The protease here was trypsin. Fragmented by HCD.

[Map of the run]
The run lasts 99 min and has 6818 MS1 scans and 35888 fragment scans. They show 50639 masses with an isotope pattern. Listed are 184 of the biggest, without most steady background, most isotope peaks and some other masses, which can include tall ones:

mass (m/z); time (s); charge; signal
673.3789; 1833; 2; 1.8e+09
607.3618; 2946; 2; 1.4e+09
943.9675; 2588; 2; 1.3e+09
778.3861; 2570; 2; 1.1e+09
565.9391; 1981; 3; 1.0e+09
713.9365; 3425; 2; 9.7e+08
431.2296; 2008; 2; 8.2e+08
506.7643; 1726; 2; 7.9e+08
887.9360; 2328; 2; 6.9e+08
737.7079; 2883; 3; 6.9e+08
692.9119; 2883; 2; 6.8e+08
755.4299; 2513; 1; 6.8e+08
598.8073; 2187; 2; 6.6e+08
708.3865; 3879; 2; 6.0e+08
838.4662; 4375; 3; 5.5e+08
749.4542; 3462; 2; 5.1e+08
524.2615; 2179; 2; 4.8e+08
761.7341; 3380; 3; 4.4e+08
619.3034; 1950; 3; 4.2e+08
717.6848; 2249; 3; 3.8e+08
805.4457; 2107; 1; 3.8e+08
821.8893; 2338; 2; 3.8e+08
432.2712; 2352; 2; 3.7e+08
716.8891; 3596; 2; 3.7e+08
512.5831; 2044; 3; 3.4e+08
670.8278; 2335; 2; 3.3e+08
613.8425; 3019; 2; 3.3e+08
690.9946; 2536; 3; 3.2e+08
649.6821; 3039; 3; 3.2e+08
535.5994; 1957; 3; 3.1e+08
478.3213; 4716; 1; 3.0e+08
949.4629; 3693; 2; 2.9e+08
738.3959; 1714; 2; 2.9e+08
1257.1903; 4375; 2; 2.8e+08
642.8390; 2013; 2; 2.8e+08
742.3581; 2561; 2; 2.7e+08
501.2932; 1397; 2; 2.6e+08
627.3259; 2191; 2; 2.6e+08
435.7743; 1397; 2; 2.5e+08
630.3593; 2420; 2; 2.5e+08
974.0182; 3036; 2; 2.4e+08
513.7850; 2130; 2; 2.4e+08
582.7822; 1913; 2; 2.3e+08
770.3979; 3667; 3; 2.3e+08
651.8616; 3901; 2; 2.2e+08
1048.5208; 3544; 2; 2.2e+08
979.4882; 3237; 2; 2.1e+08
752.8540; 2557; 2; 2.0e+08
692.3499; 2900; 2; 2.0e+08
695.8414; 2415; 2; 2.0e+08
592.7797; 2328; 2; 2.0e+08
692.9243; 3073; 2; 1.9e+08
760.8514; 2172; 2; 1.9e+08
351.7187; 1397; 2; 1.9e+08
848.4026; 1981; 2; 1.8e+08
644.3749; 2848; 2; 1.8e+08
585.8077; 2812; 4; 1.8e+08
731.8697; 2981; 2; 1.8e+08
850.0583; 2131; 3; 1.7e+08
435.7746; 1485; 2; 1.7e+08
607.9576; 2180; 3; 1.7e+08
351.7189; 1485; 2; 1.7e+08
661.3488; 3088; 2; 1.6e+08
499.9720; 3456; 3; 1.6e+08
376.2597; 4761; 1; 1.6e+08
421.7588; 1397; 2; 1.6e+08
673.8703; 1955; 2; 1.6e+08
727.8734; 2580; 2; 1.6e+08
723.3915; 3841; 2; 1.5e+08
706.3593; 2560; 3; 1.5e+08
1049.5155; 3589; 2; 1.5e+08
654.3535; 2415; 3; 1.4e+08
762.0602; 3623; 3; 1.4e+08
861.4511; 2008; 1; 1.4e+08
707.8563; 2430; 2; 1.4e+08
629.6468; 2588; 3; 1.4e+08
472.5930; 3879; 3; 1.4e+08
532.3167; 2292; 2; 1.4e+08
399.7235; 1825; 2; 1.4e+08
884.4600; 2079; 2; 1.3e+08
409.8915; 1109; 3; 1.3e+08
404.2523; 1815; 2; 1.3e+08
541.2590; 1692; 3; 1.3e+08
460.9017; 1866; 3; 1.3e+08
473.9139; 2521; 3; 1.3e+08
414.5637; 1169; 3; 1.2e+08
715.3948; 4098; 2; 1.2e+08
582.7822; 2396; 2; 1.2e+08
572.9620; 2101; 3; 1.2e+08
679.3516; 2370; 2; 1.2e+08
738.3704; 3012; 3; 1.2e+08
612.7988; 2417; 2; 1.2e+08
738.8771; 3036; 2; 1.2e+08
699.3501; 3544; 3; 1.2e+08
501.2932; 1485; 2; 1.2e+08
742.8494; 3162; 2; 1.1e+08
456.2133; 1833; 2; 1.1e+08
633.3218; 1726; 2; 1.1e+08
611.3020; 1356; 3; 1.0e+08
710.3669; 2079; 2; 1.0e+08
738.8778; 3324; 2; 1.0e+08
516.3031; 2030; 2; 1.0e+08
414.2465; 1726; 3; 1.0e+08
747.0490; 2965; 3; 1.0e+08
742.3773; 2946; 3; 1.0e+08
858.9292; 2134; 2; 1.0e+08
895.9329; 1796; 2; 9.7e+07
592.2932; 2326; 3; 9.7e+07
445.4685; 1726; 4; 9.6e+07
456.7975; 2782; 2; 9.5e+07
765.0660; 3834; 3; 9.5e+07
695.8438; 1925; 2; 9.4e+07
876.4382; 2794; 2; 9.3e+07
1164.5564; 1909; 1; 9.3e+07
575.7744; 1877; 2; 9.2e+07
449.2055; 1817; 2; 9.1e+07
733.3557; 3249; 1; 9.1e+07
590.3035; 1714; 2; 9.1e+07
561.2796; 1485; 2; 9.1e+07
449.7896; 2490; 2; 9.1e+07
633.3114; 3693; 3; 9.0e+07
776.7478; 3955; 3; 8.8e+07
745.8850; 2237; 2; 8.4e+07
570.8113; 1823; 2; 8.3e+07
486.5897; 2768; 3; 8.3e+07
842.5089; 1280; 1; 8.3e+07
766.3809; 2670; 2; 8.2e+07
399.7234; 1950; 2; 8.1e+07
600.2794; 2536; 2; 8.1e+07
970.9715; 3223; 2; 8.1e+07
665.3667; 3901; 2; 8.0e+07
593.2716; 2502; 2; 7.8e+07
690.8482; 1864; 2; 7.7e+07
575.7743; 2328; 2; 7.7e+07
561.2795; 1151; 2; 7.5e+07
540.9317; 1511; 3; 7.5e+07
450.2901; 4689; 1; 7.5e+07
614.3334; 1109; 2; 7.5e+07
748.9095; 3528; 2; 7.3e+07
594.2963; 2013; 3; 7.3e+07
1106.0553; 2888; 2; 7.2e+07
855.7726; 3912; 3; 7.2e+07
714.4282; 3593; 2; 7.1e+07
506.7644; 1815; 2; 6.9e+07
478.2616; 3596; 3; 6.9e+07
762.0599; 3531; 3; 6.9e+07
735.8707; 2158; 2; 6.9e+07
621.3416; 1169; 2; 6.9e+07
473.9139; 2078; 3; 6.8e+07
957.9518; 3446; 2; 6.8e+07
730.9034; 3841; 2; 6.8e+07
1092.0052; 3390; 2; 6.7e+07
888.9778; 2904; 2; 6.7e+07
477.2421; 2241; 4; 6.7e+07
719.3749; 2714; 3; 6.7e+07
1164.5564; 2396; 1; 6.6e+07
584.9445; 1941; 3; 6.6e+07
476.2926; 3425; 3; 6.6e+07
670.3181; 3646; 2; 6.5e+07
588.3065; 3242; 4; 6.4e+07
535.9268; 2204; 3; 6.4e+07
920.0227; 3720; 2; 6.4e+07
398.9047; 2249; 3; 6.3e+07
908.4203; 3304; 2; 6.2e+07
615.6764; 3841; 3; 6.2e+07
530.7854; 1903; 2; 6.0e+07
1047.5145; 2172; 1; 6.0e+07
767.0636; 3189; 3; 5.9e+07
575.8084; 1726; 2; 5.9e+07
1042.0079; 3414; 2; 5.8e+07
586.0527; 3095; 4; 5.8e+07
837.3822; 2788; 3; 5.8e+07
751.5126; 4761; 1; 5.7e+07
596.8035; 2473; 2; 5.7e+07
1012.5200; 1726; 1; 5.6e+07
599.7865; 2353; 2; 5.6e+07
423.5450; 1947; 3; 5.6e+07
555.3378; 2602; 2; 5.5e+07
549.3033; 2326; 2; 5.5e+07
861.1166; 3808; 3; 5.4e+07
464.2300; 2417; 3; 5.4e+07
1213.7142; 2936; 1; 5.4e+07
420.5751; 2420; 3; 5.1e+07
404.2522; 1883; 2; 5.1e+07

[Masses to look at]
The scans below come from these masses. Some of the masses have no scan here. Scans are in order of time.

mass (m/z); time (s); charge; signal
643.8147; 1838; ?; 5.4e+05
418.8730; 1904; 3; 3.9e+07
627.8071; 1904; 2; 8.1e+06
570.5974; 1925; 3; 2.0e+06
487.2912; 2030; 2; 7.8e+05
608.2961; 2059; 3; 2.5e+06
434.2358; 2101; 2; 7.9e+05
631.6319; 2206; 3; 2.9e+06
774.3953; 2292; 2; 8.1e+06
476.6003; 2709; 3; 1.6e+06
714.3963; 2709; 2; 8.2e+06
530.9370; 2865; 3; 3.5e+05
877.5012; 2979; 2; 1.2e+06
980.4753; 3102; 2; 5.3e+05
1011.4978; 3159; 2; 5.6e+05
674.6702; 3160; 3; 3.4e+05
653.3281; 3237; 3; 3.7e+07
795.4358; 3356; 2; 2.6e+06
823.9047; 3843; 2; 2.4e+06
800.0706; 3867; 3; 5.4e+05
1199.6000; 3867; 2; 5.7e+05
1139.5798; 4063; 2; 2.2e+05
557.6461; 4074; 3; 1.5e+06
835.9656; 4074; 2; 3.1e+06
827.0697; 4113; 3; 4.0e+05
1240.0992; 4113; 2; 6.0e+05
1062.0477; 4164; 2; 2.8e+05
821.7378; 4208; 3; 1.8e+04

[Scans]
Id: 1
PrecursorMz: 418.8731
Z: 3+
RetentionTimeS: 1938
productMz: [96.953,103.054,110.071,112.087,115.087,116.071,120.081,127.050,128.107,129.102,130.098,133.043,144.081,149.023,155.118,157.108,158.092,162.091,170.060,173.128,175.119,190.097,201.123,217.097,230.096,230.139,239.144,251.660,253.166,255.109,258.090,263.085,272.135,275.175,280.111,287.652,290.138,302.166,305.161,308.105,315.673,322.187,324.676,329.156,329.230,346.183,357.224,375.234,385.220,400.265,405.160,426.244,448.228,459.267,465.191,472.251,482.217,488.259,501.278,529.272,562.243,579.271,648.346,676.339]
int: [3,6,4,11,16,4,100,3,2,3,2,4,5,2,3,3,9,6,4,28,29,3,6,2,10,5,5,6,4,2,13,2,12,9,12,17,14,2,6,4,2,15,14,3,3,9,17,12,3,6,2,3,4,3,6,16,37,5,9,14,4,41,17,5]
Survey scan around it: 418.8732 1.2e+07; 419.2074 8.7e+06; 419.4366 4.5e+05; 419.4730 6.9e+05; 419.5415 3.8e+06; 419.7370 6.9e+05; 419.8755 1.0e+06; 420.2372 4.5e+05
Marked peaks: y(1) (175.119), y(2) (322.187), y(3) (482.217), y(4) (579.271), y(4)(2+) (290.138), b(2) (201.123), b(3) (357.224), b(4) (472.251), b(5) (529.272), b(6) (676.339), y(1)-H2O (157.108), y(1)-NH3 (158.092), y(2)-NH3 (305.161), y(3)-NH3 (465.191), y(4)-NH3 (562.243), a(2) (173.128), a(3) (329.230), a(5) (501.278), a(6) (648.346), int. PC[+57.0215]-CO (230.096), int. PC[+57.0215] (258.090), int. RN[+0.9840] (272.135), int. C[+57.0215]F-CO (280.111), int. C[+57.0215]F (308.105), int. RN[+0.9840]G (329.156), int. IRN[+0.9840] (385.220), int. FPC[+57.0215] (405.160), imm R-NH3 (112.087), imm F (120.081), imm C(cam) (133.043)
Proposed sequence: SIRN[+0.9840]GFPC[+57.0215]FR
Reliability: secure, 99%
Competing matches: -

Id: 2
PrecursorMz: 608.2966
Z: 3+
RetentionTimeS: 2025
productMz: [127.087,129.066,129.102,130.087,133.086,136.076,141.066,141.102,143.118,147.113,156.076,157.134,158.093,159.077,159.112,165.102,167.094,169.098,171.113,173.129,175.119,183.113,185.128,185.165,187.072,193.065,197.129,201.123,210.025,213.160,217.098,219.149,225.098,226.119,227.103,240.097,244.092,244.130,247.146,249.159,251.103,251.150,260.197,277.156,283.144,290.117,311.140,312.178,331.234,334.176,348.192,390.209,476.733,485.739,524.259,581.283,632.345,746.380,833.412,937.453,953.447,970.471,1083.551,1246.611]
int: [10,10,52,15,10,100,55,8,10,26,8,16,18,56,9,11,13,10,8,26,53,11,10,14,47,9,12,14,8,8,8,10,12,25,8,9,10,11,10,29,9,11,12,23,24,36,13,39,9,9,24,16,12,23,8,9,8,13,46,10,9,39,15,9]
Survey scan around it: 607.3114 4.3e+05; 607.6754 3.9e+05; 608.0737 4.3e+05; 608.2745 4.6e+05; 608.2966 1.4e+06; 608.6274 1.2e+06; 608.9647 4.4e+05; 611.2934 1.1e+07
Marked peaks: y(1) (175.119), y(3) (390.209), y(6) (746.380), y(7) (833.412), y(8) (970.471), y(8)(2+) (485.739), y(9) (1083.551), y(10) (1246.611), b(2) (187.072), b(3) (244.092), y(1)-NH3 (158.093), y(8)-NH3 (953.447), y(8)-H2O(2+) (476.733), a(2) (159.077), int. GSV-H2O (226.119), int. GSV (244.130), int. SVF (334.176), imm Y (136.076)
Proposed sequence: GEGSVFYIHSNLESQR
Reliability: secure, 99%
Competing matches: -

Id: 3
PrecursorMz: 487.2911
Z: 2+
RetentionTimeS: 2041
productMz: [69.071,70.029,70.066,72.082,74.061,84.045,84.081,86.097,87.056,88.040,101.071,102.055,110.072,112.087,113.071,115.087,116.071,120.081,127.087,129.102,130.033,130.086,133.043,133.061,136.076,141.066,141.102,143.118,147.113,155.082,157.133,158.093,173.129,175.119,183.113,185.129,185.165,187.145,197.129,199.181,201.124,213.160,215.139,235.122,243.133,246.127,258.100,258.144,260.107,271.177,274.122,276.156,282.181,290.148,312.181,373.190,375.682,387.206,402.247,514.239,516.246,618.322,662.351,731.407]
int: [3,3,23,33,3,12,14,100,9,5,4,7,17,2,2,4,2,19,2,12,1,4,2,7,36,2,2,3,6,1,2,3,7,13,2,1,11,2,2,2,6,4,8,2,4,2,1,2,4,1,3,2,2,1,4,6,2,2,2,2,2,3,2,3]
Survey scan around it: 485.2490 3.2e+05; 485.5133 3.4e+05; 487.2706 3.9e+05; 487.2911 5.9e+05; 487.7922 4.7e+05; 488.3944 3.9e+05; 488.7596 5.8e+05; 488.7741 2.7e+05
Marked peaks: y(1) (147.113), y(2) (276.156), y(5) (662.351), b(2) (213.160), y(1)-H2O (129.102), y(1)-NH3 (130.086), y(2)-H2O (258.144), a(2) (185.165), int. LVC[+57.0215] (373.190), int. C[+57.0215]LI (387.206), int. C[+57.0215]LIE (516.246), imm V (72.082), imm E-H2O (84.045), imm K-NH3 (84.081), imm L/I (86.097), imm E (102.055), imm C(cam) (133.043)
Proposed sequence: VLVC[+57.0215]LIEK
Reliability: probable, 90%
Competing matches: -

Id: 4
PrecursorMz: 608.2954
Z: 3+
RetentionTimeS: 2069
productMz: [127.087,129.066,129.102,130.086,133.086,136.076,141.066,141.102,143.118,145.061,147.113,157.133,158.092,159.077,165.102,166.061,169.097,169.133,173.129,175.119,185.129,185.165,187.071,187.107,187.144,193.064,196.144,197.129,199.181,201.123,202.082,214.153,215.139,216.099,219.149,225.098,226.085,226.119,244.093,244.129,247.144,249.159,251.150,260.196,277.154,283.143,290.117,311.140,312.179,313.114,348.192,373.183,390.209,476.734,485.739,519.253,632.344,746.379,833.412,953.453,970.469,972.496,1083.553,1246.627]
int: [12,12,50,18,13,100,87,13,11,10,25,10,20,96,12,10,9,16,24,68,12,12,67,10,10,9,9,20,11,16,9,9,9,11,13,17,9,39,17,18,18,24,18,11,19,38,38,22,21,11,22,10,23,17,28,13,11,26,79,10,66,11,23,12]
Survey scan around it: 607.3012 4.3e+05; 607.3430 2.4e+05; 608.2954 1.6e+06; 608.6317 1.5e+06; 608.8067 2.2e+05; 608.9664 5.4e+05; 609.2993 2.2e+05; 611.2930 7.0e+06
Same precursor as scan 2. Recurring here: that scan's y(1), y(3), y(6), y(7), y(8), y(8)(2+), y(9) and y(10).
Marked peaks: y(1) (175.119), y(3) (390.209), y(4) (519.253), y(6) (746.379), y(7) (833.412), y(8) (970.469), y(8)(2+) (485.739), y(9) (1083.553), y(10) (1246.627), b(2) (187.071), b(3) (244.093), y(1)-NH3 (158.092), y(3)-NH3 (373.183), y(8)-NH3 (953.453), y(8)-H2O(2+) (476.734), b(3)-H2O (226.085), b(4)-H2O (313.114), a(2) (159.077), a(3) (216.099), int. GS (145.061), int. SV-H2O (169.097), int. SV (187.107), int. SN (202.082), int. VF-CO (219.149), int. HS (225.098), int. GSV-H2O (226.119), int. GSV (244.129), int. VF (247.144), int. YI-CO (249.159), int. IH (251.150), int. YI (277.154), int. FY-CO (283.143), int. FY (311.140), imm Y (136.076)
Proposed sequence: GEGSVFYIHSNLESQR
Reliability: secure, 99%
Competing matches: -

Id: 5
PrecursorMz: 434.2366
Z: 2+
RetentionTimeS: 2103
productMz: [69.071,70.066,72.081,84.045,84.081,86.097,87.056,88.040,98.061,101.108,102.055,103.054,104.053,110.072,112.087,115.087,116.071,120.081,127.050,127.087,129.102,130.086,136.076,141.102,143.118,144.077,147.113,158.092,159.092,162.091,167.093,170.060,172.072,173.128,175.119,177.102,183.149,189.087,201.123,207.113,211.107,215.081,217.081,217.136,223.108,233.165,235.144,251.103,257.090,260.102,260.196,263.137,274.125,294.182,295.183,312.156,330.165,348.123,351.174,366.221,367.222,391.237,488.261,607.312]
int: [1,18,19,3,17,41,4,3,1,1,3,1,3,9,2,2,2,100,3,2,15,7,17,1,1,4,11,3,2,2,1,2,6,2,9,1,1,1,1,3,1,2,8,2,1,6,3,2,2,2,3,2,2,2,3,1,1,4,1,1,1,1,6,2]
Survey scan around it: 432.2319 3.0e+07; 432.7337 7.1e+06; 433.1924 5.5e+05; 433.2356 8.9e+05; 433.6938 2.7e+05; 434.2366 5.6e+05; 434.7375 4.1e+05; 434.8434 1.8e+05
Marked peaks: y(1) (147.113), y(2) (260.196), y(3) (391.237), y(5) (607.312), y(1)-H2O (129.102), y(1)-NH3 (130.086), a(2) (233.165), int. LS-CO (173.128), int. SE-CO (189.087), int. LS (201.123), int. SE (217.081), int. LSE-H2O (312.156), int. LSE (330.165), int. SEM (348.123), imm E-H2O (84.045), imm K-NH3 (84.081), imm L/I (86.097), imm K (101.108), imm E (102.055), imm M (104.053), imm F (120.081)
Proposed sequence: FLSEMLK
Reliability: uncertain, 50%
Competing matches: -

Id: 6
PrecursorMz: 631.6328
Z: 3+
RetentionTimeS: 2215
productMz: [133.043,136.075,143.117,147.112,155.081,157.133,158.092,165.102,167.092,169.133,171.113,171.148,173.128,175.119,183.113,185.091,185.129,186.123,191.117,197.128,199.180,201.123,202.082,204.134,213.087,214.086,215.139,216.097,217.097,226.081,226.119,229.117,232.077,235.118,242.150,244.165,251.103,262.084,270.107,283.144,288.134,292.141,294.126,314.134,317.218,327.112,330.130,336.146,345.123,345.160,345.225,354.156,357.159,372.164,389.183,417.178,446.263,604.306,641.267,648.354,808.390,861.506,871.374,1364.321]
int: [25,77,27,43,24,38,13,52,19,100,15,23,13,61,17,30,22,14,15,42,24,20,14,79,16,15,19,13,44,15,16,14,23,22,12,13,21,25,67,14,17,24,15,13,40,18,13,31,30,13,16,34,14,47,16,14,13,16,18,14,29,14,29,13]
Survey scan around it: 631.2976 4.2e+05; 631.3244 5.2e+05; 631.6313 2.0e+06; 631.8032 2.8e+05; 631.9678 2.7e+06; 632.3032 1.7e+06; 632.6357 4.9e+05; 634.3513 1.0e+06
Marked peaks: y(1) (147.112), y(2) (204.134), y(3) (317.218), y(4) (446.263), y(6) (648.354), y(7) (808.390), b(3) (372.164), b(6) (641.267), y(2)-H2O (186.123), b(2)-H2O (217.097), b(3)-H2O (354.156), b(8)-H2O (871.374), int. PGD (270.107), int. HPG (292.141), int. PVC[+57.0215] (357.159), int. PGDF (417.178), imm C(cam) (133.043)
Proposed sequence: FSHPGDFTPVC[+57.0215]TTELGK
Reliability: secure, 99%
Competing matches: -

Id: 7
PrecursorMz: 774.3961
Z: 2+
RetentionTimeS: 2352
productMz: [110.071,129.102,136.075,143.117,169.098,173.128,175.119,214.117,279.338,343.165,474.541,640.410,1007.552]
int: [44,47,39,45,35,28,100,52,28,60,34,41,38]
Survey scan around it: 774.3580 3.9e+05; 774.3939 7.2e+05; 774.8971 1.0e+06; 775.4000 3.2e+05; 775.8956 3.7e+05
Marked peaks: none
Proposed sequence: unidentified

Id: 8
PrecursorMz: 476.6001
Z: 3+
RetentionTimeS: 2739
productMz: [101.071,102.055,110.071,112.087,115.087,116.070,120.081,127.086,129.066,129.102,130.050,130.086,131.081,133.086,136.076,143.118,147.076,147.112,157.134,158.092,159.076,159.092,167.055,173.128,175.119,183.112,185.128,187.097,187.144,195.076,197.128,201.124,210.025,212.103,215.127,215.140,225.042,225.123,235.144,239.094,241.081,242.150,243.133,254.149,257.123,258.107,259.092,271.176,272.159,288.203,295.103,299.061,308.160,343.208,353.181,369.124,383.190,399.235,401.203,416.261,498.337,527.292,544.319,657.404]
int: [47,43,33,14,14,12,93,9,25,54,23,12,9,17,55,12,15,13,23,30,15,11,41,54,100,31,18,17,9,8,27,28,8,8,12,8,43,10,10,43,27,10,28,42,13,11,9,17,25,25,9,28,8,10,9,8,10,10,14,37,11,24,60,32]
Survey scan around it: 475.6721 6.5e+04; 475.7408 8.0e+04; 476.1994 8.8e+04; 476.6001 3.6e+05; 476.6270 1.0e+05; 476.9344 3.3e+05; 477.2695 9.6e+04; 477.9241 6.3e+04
Marked peaks: y(1) (175.119), y(2) (288.203), y(3) (416.261), y(4) (544.319), y(5) (657.404), b(2) (201.124), b(3) (272.159), y(1)-NH3 (158.092), y(2)-NH3 (271.176), y(3)-NH3 (399.235), y(4)-NH3 (527.292), b(2)-H2O (183.112), b(3)-H2O (254.149), a(2) (173.128), int. SALE (401.203), imm Q (101.071), imm E (102.055), imm R-NH3 (112.087)
Proposed sequence: ISALEEQLQQIR
Reliability: secure, 99%
Competing matches: -

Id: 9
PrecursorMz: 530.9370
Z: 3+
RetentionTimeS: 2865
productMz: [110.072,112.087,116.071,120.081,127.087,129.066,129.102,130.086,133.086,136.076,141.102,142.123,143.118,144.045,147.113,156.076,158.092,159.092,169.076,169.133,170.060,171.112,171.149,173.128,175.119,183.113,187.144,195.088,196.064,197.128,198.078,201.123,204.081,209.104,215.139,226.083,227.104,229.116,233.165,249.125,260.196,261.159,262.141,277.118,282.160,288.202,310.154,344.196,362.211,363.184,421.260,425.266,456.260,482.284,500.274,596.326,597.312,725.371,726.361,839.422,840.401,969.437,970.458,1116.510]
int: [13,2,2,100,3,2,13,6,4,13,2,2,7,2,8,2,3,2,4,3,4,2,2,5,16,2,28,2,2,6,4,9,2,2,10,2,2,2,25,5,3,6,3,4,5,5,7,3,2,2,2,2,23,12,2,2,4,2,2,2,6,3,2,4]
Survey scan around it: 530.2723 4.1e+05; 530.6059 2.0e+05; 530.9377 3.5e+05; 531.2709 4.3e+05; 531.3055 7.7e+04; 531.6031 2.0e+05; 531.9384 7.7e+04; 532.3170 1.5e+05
Marked peaks: y(1) (175.119), y(2) (288.202), y(3) (425.266), y(4) (482.284), y(5) (597.312), y(6) (726.361), y(7) (840.401), y(8) (969.437), y(9) (1116.510), b(2) (261.159), b(3) (362.211), y(1)-NH3 (158.092), b(3)-H2O (344.196), a(2) (233.165), int. LT-CO (187.144), int. GH (195.088), int. LT-H2O (197.128), int. LT (215.139), int. FE-CO (249.125), int. FE (277.118), imm H (110.072), imm R-NH3 (112.087), imm F (120.081)
Proposed sequence: FLTLFENEN[+0.9840]GHIR
Reliability: favoured, 70%
Competing matches: FLTLFEN[+0.9840]ENGHIR, outside chance, 30%

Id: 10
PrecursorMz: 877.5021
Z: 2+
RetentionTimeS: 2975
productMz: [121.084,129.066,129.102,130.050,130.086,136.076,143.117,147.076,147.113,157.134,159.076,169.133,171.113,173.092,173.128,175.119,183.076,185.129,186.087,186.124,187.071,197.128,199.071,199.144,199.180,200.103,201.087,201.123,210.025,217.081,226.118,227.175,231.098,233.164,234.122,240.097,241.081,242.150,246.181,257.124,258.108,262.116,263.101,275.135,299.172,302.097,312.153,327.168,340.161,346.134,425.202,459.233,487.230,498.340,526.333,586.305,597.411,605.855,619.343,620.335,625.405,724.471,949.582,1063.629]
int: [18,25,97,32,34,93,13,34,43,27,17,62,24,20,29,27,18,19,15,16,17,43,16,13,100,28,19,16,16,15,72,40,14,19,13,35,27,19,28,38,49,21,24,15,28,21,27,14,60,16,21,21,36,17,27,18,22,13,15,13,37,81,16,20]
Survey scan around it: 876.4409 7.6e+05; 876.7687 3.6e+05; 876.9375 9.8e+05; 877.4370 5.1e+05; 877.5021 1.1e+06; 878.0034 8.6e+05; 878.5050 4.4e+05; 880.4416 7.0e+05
Marked peaks: y(1) (147.076), y(2) (275.135), b(2) (186.124), b(5) (526.333), b(6) (625.405), b(7) (724.471), b(9) (949.582), b(10) (1063.629), b(11)(2+) (605.855), y(1)-H2O (129.066), y(1)-NH3 (130.050), y(2)-H2O (257.124), y(2)-NH3 (258.108), a(5) (498.340), a(6) (597.411)
Proposed sequence: KGQLVVVPQNFVVAQQ
Reliability: secure, 99%
Competing matches: -

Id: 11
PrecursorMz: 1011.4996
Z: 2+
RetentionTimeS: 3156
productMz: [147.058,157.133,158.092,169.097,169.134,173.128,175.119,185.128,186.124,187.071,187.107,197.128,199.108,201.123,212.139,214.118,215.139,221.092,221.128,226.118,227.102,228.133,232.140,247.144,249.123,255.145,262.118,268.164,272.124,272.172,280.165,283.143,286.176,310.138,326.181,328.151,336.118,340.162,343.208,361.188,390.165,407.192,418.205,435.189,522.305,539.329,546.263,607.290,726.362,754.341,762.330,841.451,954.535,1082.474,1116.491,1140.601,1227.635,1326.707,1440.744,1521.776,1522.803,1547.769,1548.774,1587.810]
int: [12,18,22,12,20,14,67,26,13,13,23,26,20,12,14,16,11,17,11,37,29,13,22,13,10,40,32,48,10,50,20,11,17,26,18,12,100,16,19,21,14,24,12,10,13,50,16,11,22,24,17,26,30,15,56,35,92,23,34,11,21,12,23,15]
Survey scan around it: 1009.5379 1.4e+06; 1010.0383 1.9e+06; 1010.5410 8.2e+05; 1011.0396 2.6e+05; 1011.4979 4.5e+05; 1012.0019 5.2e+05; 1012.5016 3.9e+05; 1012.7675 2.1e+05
Marked peaks: y(1) (175.119), y(2) (272.172), y(3) (343.208), y(5) (539.329), y(8) (841.451), y(9) (954.535), y(11) (1140.601), y(12) (1227.635), y(13) (1326.707), y(14) (1440.744), y(15) (1587.810), b(2) (221.092), b(3) (336.118), b(4) (435.189), y(1)-NH3 (158.092), y(2)-NH3 (255.145), y(3)-NH3 (326.181), y(5)-NH3 (522.305), a(4) (407.192), int. AP (169.097), int. PV-CO (169.134), int. LS-CO (173.128), int. NV-CO (186.124), int. GE (187.071), int. VS (187.107), int. PV (197.128), int. LS (201.123), int. NV (214.118), int. QP (226.118), int. VF (247.144), int. FN (262.118), int. PVA (268.164), int. GDV (272.124), int. VFN (361.188)
Proposed sequence: YGDVFNVSGELSSQPVAPR
Reliability: secure, 99%
Competing matches: -

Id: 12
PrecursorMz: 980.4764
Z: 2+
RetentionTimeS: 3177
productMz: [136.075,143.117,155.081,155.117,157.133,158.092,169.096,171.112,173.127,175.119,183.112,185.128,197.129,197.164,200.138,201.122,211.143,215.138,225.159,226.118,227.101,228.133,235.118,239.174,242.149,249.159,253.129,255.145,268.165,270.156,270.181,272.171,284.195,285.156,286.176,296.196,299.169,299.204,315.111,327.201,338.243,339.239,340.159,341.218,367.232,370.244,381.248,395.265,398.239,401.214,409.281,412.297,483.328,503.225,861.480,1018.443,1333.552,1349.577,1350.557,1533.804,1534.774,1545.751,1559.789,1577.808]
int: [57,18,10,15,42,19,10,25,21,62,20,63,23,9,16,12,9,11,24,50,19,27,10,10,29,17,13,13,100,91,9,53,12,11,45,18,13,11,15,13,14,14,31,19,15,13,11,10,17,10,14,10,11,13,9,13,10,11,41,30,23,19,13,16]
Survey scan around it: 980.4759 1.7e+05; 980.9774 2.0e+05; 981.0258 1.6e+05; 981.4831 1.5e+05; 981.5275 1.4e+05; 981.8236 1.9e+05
Marked peaks: y(1) (175.119), y(2) (272.171), y(3) (401.214), y(11) (1350.557), b(3) (270.181), b(4) (327.201), y(1)-NH3 (158.092), y(2)-NH3 (255.145), int. GLA (242.149), int. LGL (284.195), int. GC[+57.0215]P (315.111), int. GLAV (341.218), imm Y (136.075)
Proposed sequence: GVLGLAVP[+15.9949]GC[+57.0215]PETYEEPR
Reliability: outside chance, 35%
Competing matches: GVLGLAVPGC[+57.0215]P[+15.9949]ETYEEPR, outside chance, 5%

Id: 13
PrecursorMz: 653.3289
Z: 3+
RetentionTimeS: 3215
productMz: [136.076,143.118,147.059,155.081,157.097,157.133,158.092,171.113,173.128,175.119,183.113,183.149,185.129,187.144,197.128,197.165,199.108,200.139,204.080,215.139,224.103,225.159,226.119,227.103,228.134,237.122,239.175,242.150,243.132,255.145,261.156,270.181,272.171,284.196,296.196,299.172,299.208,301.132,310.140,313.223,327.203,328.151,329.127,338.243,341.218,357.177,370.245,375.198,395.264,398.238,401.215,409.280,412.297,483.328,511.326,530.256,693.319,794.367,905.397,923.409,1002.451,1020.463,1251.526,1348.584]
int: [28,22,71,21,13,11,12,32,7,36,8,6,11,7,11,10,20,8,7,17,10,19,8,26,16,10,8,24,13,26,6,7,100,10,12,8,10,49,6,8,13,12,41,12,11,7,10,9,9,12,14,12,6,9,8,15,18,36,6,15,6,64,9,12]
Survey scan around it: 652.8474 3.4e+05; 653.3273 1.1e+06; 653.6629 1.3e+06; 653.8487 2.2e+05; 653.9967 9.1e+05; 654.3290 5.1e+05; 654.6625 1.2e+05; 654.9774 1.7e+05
Marked peaks: y(1) (175.119), y(2) (272.171), y(3) (401.215), y(4) (530.256), y(5) (693.319), y(6) (794.367), y(7) (923.409), y(8) (1020.463), y(10) (1251.526), y(11) (1348.584), b(2) (157.097), b(3) (270.181), b(4) (327.203), b(6) (511.326), y(1)-NH3 (158.092), y(2)-NH3 (255.145), y(7)-H2O (905.397), y(8)-H2O (1002.451), a(4) (299.208), a(6) (483.328), int. GLA (242.150), int. LGL (284.196), int. PET-H2O (310.140), int. PET (328.151), int. PGC[+71.0371] (329.127), int. GLAV (341.218), imm Y (136.076)
Proposed sequence: GVLGLAVPGC[+71.0371]PETYEEPR
Reliability: favoured, 70%
Competing matches: -

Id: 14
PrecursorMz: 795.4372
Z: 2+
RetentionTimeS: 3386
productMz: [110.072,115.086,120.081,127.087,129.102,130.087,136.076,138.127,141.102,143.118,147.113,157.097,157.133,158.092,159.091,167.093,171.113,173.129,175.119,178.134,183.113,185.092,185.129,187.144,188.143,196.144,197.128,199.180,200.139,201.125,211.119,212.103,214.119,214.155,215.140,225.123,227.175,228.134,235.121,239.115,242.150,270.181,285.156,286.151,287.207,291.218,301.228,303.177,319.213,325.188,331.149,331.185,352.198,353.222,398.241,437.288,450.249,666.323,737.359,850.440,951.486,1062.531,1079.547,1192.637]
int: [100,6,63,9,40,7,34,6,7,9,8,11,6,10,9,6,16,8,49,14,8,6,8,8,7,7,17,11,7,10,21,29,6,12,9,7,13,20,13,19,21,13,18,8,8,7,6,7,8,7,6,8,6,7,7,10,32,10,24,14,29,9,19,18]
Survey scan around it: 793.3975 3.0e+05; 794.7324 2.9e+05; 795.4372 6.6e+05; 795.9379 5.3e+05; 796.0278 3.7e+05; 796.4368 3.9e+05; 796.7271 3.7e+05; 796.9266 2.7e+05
Marked peaks: y(1) (175.119), y(2) (303.177), y(3) (450.249), y(5) (666.323), y(6) (737.359), y(7) (850.440), y(8) (951.486), y(9) (1079.547), y(10) (1192.637), b(2) (171.113), b(3) (270.181), b(4) (398.241), y(1)-NH3 (158.092), y(2)-NH3 (286.151), y(9)-NH3 (1062.531), a(2) (143.118), int. GVQ (285.156), imm F (120.081)
Proposed sequence: LGVQLQTIATDFQR
Reliability: secure, 99%
Competing matches: -

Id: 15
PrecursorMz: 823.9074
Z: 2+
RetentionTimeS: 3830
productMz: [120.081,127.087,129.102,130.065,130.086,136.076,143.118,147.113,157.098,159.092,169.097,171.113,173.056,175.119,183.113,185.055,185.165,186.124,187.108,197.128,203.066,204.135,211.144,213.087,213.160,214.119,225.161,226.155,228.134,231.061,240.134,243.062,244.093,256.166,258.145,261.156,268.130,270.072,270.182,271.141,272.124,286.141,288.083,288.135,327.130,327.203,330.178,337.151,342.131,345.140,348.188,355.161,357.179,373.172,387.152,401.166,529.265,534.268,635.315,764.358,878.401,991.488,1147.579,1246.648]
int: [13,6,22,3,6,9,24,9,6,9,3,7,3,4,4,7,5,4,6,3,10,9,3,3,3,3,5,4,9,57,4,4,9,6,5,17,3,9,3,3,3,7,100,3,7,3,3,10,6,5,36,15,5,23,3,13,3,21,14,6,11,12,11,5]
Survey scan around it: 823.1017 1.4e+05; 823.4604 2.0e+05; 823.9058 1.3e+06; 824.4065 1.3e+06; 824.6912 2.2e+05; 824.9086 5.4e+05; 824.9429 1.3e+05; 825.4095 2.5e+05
Marked peaks: y(1) (147.113), y(2) (204.135), y(3) (261.156), y(4) (348.188), y(5) (534.268), y(6) (635.315), y(7) (764.358), y(8) (878.401), y(9) (991.488), y(11) (1147.579), y(12) (1246.648), b(2) (231.061), b(3) (288.083), b(4) (401.166), y(1)-H2O (129.102), y(1)-NH3 (130.086), y(2)-H2O (186.124), y(2)-NH3 (187.108), y(4)-H2O (330.178), b(3)-H2O (270.072), a(2) (203.066), a(4) (373.172), int. GI-CO (143.118), int. VG (157.098), int. GI (171.113), int. DG (173.056), int. IV-CO (185.165), int. IV (213.160), int. LN (228.134), int. NE (244.093), int. VGV (256.166), int. GIV (270.182), int. DGI (286.141), int. TW (288.135), int. NET-H2O (327.130), int. VLN (327.203), int. NET (345.140), int. LNE (357.179), imm W (159.092)
Proposed sequence: DDGIVGVLNETWSGGK
Reliability: secure, 99%
Competing matches: -

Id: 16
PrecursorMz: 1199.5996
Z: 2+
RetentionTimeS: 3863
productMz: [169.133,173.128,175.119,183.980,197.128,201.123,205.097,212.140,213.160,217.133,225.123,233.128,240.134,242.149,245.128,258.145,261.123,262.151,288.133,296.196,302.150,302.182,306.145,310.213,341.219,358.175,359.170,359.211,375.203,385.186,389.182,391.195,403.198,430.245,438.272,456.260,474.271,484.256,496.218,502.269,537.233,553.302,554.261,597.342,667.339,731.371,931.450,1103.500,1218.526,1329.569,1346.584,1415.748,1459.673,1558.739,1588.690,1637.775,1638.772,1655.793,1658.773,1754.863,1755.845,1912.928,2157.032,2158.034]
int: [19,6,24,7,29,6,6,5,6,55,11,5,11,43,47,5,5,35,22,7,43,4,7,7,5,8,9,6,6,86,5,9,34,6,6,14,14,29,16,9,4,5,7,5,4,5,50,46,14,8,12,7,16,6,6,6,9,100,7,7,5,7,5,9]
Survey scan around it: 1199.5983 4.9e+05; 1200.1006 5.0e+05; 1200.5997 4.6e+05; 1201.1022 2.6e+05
Marked peaks: y(1) (175.119), y(2) (262.151), y(3) (391.195), y(4) (554.261), y(5) (667.339), y(7) (931.450), y(9) (1103.500), y(10) (1218.526), y(11) (1346.584), y(12) (1459.673), y(13) (1558.739), y(14) (1655.793), y(17) (1912.928), y(19) (2157.032), b(2) (242.149), y(2)-NH3 (245.128), y(4)-NH3 (537.233), y(11)-NH3 (1329.569), y(14)-H2O (1637.775), y(14)-NH3 (1638.772), b(2)-NH3 (225.123), int. PV-CO (169.133), int. SL-CO (173.128), int. PV (197.128), int. SL (201.123), int. FG (205.097), int. VI (213.160), int. GSL-H2O (240.134), int. GSL (258.145), int. PFG (302.150), int. LPV (310.213), int. VIQ (341.219), int. PFGS (389.182), int. PVIQ (438.272), int. PFGSL (502.269), y(19)+i (2158.034)
Proposed sequence: LQPFGSLPVIQDGDYTLYESR
Reliability: favoured, 75%
Competing matches: LQPFGTVPVIQDGDYTLYESR, outside chance, 15%

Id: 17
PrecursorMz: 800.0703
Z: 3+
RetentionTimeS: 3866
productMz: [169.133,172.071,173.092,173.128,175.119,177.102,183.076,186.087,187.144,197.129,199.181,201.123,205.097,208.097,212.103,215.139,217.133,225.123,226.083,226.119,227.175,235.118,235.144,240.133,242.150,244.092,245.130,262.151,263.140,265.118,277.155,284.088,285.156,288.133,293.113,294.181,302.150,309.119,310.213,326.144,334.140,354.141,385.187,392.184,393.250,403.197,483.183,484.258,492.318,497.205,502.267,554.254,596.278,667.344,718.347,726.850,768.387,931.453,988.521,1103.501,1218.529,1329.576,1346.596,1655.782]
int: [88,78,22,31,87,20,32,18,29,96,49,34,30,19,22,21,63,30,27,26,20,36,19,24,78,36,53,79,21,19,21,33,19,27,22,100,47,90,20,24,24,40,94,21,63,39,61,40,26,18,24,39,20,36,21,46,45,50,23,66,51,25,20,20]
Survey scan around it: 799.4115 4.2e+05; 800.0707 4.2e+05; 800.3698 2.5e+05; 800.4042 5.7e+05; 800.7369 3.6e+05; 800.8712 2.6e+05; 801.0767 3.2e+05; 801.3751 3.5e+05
Marked peaks: y(1) (175.119), y(2) (262.151), y(4) (554.254), y(5) (667.344), y(6) (768.387), y(7) (931.453), y(9) (1103.501), y(10) (1218.529), y(11) (1346.596), y(14) (1655.782), b(2) (242.150), b(2)-NH3 (225.123), int. PFG (302.150), int. LPV (310.213), int. PFGSL (502.267)
Proposed sequence: LQPFGSLPVIQDGDYTLYESR
Reliability: probable, 90%
Competing matches: -

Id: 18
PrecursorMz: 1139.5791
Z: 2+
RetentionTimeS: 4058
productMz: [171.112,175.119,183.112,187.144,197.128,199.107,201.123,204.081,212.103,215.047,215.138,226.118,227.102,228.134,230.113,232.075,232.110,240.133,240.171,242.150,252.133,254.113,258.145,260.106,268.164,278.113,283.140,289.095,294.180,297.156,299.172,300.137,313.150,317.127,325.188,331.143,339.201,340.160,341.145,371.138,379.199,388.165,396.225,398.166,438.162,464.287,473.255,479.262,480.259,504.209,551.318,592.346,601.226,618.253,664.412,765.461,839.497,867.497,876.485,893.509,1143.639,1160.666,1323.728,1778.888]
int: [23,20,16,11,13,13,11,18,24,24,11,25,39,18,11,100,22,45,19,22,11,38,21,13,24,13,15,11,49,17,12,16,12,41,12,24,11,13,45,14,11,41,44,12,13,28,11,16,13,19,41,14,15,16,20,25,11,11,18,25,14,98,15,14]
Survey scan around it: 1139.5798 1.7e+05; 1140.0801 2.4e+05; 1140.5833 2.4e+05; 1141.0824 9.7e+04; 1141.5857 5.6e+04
Marked peaks: y(2) (294.180), y(4) (464.287), y(5) (551.318), y(8) (893.509), y(11) (1160.666), y(12) (1323.728), b(2) (232.075), b(3) (331.143), b(4) (388.165), y(8)-NH3 (876.485), y(11)-NH3 (1143.639), a(2) (204.081), int. GGP (212.103), int. GIG (228.134), int. LSG-H2O (240.133), int. LSG (258.145), int. PGI (268.164), int. GIQ (299.172), int. C[+57.0215]VG (317.127), int. IGGP (325.188), int. PEN (341.145), int. PGIQ (396.225), int. GPEN (398.166), int. PENY (504.209)
Proposed sequence: AC[+57.0215]VGIGGPENYPGIQTLSGLFK
Reliability: secure, 99%
Competing matches: -

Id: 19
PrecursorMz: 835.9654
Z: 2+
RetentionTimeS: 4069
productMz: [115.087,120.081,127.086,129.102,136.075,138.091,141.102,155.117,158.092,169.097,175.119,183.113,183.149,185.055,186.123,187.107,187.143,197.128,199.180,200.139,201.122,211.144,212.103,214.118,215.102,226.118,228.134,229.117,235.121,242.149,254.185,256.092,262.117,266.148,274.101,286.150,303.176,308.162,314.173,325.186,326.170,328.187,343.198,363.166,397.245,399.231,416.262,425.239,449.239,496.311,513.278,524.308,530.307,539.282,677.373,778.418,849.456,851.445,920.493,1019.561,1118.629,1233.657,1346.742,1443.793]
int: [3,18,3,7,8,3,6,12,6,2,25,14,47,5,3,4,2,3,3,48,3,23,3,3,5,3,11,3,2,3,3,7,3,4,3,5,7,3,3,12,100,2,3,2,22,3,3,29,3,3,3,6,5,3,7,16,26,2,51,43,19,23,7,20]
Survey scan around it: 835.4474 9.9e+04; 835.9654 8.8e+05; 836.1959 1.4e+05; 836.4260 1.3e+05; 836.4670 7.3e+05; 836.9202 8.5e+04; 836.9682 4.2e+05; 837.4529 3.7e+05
Marked peaks: y(1) (175.119), y(2) (303.176), y(3) (416.262), y(4) (530.307), y(5) (677.373), y(6) (778.418), y(7) (849.456), y(8) (920.493), y(9) (1019.561), y(10) (1118.629), y(11) (1233.657), y(12) (1346.742), y(13) (1443.793), b(2) (228.134), b(3) (325.186), y(1)-NH3 (158.092), y(2)-NH3 (286.150), y(3)-NH3 (399.231), y(4)-NH3 (513.278), b(3)-NH3 (308.162), a(2) (200.139), int. LP-CO (183.149), int. DV-CO (187.107), int. LD-CO (201.122), int. LP (211.144), int. DV (215.102), int. LD (229.117), int. LQ (242.149), int. FN (262.117), int. DVV (314.173), int. PLD (326.170), int. LDV (328.187), int. VAAT (343.198), int. TFN (363.166), int. PLDV (425.239), int. PLDVV (524.308), imm F (120.081)
Proposed sequence: NLPLDVVAATFNLQR
Reliability: secure, 99%
Competing matches: -

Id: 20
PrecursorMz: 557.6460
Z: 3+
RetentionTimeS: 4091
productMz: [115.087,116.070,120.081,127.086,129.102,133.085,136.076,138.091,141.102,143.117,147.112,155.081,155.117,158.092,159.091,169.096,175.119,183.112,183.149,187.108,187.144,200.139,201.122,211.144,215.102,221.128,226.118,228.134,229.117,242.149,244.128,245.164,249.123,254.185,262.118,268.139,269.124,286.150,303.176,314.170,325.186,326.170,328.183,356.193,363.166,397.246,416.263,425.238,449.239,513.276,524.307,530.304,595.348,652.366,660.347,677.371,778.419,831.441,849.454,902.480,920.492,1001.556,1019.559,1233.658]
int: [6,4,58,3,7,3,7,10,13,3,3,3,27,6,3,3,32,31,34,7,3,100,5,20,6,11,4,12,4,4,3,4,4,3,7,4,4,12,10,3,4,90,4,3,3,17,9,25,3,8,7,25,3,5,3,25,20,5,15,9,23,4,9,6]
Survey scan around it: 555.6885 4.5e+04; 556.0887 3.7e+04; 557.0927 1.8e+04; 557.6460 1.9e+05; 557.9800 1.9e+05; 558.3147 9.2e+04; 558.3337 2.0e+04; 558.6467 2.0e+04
The same neutral mass as scan 19, at another charge and at about the same time. The peaks in common include that scan's y(3), y(4), y(5), y(6), y(7), y(8), y(9) and y(11).
Marked peaks: y(1) (175.119), y(2) (303.176), y(3) (416.263), y(4) (530.304), y(5) (677.371), y(6) (778.419), y(7) (849.454), y(8) (920.492), y(9) (1019.559), y(11) (1233.658), b(2) (228.134), b(3) (325.186), b(6) (652.366), y(1)-NH3 (158.092), y(2)-NH3 (286.150), y(4)-NH3 (513.276), y(5)-NH3 (660.347), y(7)-H2O (831.441), y(8)-H2O (902.480), y(9)-H2O (1001.556), a(2) (200.139), int. LP-CO (183.149), int. DV-CO (187.108), int. LD-CO (201.122), int. LP (211.144), int. DV (215.102), int. TF-CO (221.128), int. AAT-H2O (226.118), int. LD (229.117), int. LQ (242.149), int. AAT (244.128), int. TF (249.123), int. FN (262.118), int. DVV (314.170), int. PLD (326.170), int. LDV (328.183), int. NLQ (356.193), int. TFN (363.166), int. PLDV (425.238), int. PLDVV (524.307), int. PLDVVA (595.348), imm F (120.081)
Proposed sequence: NLPLDVVAATFNLQR
Reliability: secure, 99%
Competing matches: -

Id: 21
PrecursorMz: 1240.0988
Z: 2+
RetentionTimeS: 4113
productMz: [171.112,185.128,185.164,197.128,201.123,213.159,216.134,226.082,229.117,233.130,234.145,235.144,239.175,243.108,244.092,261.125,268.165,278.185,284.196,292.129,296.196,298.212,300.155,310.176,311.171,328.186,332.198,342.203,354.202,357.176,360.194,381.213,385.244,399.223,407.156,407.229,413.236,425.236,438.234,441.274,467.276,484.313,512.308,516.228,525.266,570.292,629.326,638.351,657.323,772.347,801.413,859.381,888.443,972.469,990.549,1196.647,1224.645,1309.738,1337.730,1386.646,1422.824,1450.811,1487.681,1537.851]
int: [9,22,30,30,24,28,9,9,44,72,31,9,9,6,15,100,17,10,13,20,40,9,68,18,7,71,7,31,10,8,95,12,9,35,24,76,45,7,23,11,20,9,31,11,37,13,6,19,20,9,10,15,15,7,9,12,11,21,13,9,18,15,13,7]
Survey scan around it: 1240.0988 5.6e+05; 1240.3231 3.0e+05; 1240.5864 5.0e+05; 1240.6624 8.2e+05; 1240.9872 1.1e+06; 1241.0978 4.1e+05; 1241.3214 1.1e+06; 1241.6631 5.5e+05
Marked peaks: y(2) (310.176), y(3) (407.229), y(4) (570.292), y(5) (657.323), y(6) (772.347), y(7) (859.381), y(8) (972.469), y(12) (1386.646), y(13) (1487.681), b(2) (261.125), b(3) (360.194), b(2)-CH4SO (197.128), b(3)-CH4SO (296.196), a(2) (233.130), a(3) (332.198), int. DLL (342.203), int. QDL (357.176), int. LLTG (385.244), int. YQD (407.156)
Proposed sequence: M[+15.9949]LVYQDLLTGDELLSDSYPYK
Reliability: secure, 99%
Competing matches: -
Likely co-fragmented peptide: VLDLAIPVNRPGQLQSFLLSGNQNQQSYLSGFSK (3+, m/z 1240.32): b(2) (213.159), y(2) (234.145), b(3) (328.186), y(3) (381.213), y(4) (438.234), b(4) (441.274), b(5) (512.308), y(5) (525.266), y(6) (638.351), y(7) (801.413), y(8) (888.443)

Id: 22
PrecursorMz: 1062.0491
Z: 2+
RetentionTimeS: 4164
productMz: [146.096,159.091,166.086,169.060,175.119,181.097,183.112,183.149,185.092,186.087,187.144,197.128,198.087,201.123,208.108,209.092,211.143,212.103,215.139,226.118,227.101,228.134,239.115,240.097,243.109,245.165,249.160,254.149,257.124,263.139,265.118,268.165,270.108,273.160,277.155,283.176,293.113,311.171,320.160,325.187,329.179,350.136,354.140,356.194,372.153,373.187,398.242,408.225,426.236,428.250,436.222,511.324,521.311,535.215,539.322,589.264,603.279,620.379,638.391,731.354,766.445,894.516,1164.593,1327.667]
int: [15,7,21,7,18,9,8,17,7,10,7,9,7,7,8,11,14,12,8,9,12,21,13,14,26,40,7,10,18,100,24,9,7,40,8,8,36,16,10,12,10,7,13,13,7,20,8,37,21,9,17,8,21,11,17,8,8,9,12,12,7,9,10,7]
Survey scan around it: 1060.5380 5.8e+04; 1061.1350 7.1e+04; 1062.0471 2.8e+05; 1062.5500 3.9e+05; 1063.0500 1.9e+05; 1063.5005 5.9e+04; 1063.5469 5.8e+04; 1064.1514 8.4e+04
Marked peaks: y(1) (166.086), y(2) (263.139), b(2) (293.113), b(3) (350.136), b(5) (535.215), y(3)-H2O (373.187), a(2) (265.118), int. LGG (228.134), int. GGQ (243.109), int. GVP (254.149), int. PLG (268.165), int. YGV (320.160), int. PLGG (325.187), int. LGGT (329.179), int. VQQ (356.194), int. EGGQ (372.153), int. PLGGT (426.236), int. PLGGTI (539.322)
Proposed sequence: YEGGQIYGVPLGGTIVQQPF
Reliability: uncertain, 40%
Competing matches: SLQVKKC[+57.0215]MLLGTEAHHDR, outside chance, 5%

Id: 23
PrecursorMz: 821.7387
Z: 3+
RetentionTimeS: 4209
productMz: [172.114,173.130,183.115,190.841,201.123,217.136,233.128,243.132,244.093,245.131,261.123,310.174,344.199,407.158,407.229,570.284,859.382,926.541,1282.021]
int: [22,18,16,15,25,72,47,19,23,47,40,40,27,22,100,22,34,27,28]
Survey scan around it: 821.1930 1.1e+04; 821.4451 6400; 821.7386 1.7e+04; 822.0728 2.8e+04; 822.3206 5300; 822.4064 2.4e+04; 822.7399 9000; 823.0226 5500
Relative to scan 21, this peptide measures about 15.99 Da lighter. Recurring here: scan 21's y(2), y(3), y(4) and y(7). Moved by the same mass: scan 21's b(2) to 245.131, b(3) to 344.199.
Marked peaks: y(2) (310.174), y(3) (407.229), y(4) (570.284), y(7) (859.382), b(2) (245.131), b(3) (344.199), a(2) (217.136), int. LS (201.123), int. YP-CO (233.128), int. EL (243.132), int. QD (244.093), int. YP (261.123)
Proposed sequence: MLVYQDLLTGDELLSDSYPYK
Reliability: probable, 90%
Competing matches: -

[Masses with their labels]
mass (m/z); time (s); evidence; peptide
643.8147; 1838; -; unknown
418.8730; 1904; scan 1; SIRN[+0.9840]GFPC[+57.0215]FR
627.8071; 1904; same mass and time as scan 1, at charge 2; SIRN[+0.9840]GFPC[+57.0215]FR
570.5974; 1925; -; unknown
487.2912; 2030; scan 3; VLVC[+57.0215]LIEK
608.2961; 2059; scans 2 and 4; GEGSVFYIHSNLESQR
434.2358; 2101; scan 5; FLSEMLK (uncertain)
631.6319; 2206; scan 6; FSHPGDFTPVC[+57.0215]TTELGK
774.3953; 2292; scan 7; unknown
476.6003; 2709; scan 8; ISALEEQLQQIR
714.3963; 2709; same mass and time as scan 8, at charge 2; ISALEEQLQQIR
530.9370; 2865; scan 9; FLTLFENEN[+0.9840]GHIR (site uncertain)
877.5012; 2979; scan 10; KGQLVVVPQNFVVAQQ
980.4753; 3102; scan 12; GVLGLAVP[+15.9949]GC[+57.0215]PETYEEPR (only a guess)
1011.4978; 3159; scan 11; YGDVFNVSGELSSQPVAPR
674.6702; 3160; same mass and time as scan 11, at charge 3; YGDVFNVSGELSSQPVAPR
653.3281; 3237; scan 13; GVLGLAVPGC[+71.0371]PETYEEPR (uncertain)
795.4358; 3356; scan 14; LGVQLQTIATDFQR
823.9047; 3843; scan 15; DDGIVGVLNETWSGGK
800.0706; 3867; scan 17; LQPFGSLPVIQDGDYTLYESR
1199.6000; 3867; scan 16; LQPFGSLPVIQDGDYTLYESR (uncertain)
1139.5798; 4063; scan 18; AC[+57.0215]VGIGGPENYPGIQTLSGLFK
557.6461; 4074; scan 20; NLPLDVVAATFNLQR
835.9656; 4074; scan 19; NLPLDVVAATFNLQR
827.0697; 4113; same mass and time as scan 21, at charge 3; M[+15.9949]LVYQDLLTGDELLSDSYPYK
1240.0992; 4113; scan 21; M[+15.9949]LVYQDLLTGDELLSDSYPYK
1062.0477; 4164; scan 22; YEGGQIYGVPLGGTIVQQPF (only a guess)
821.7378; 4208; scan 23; MLVYQDLLTGDELLSDSYPYK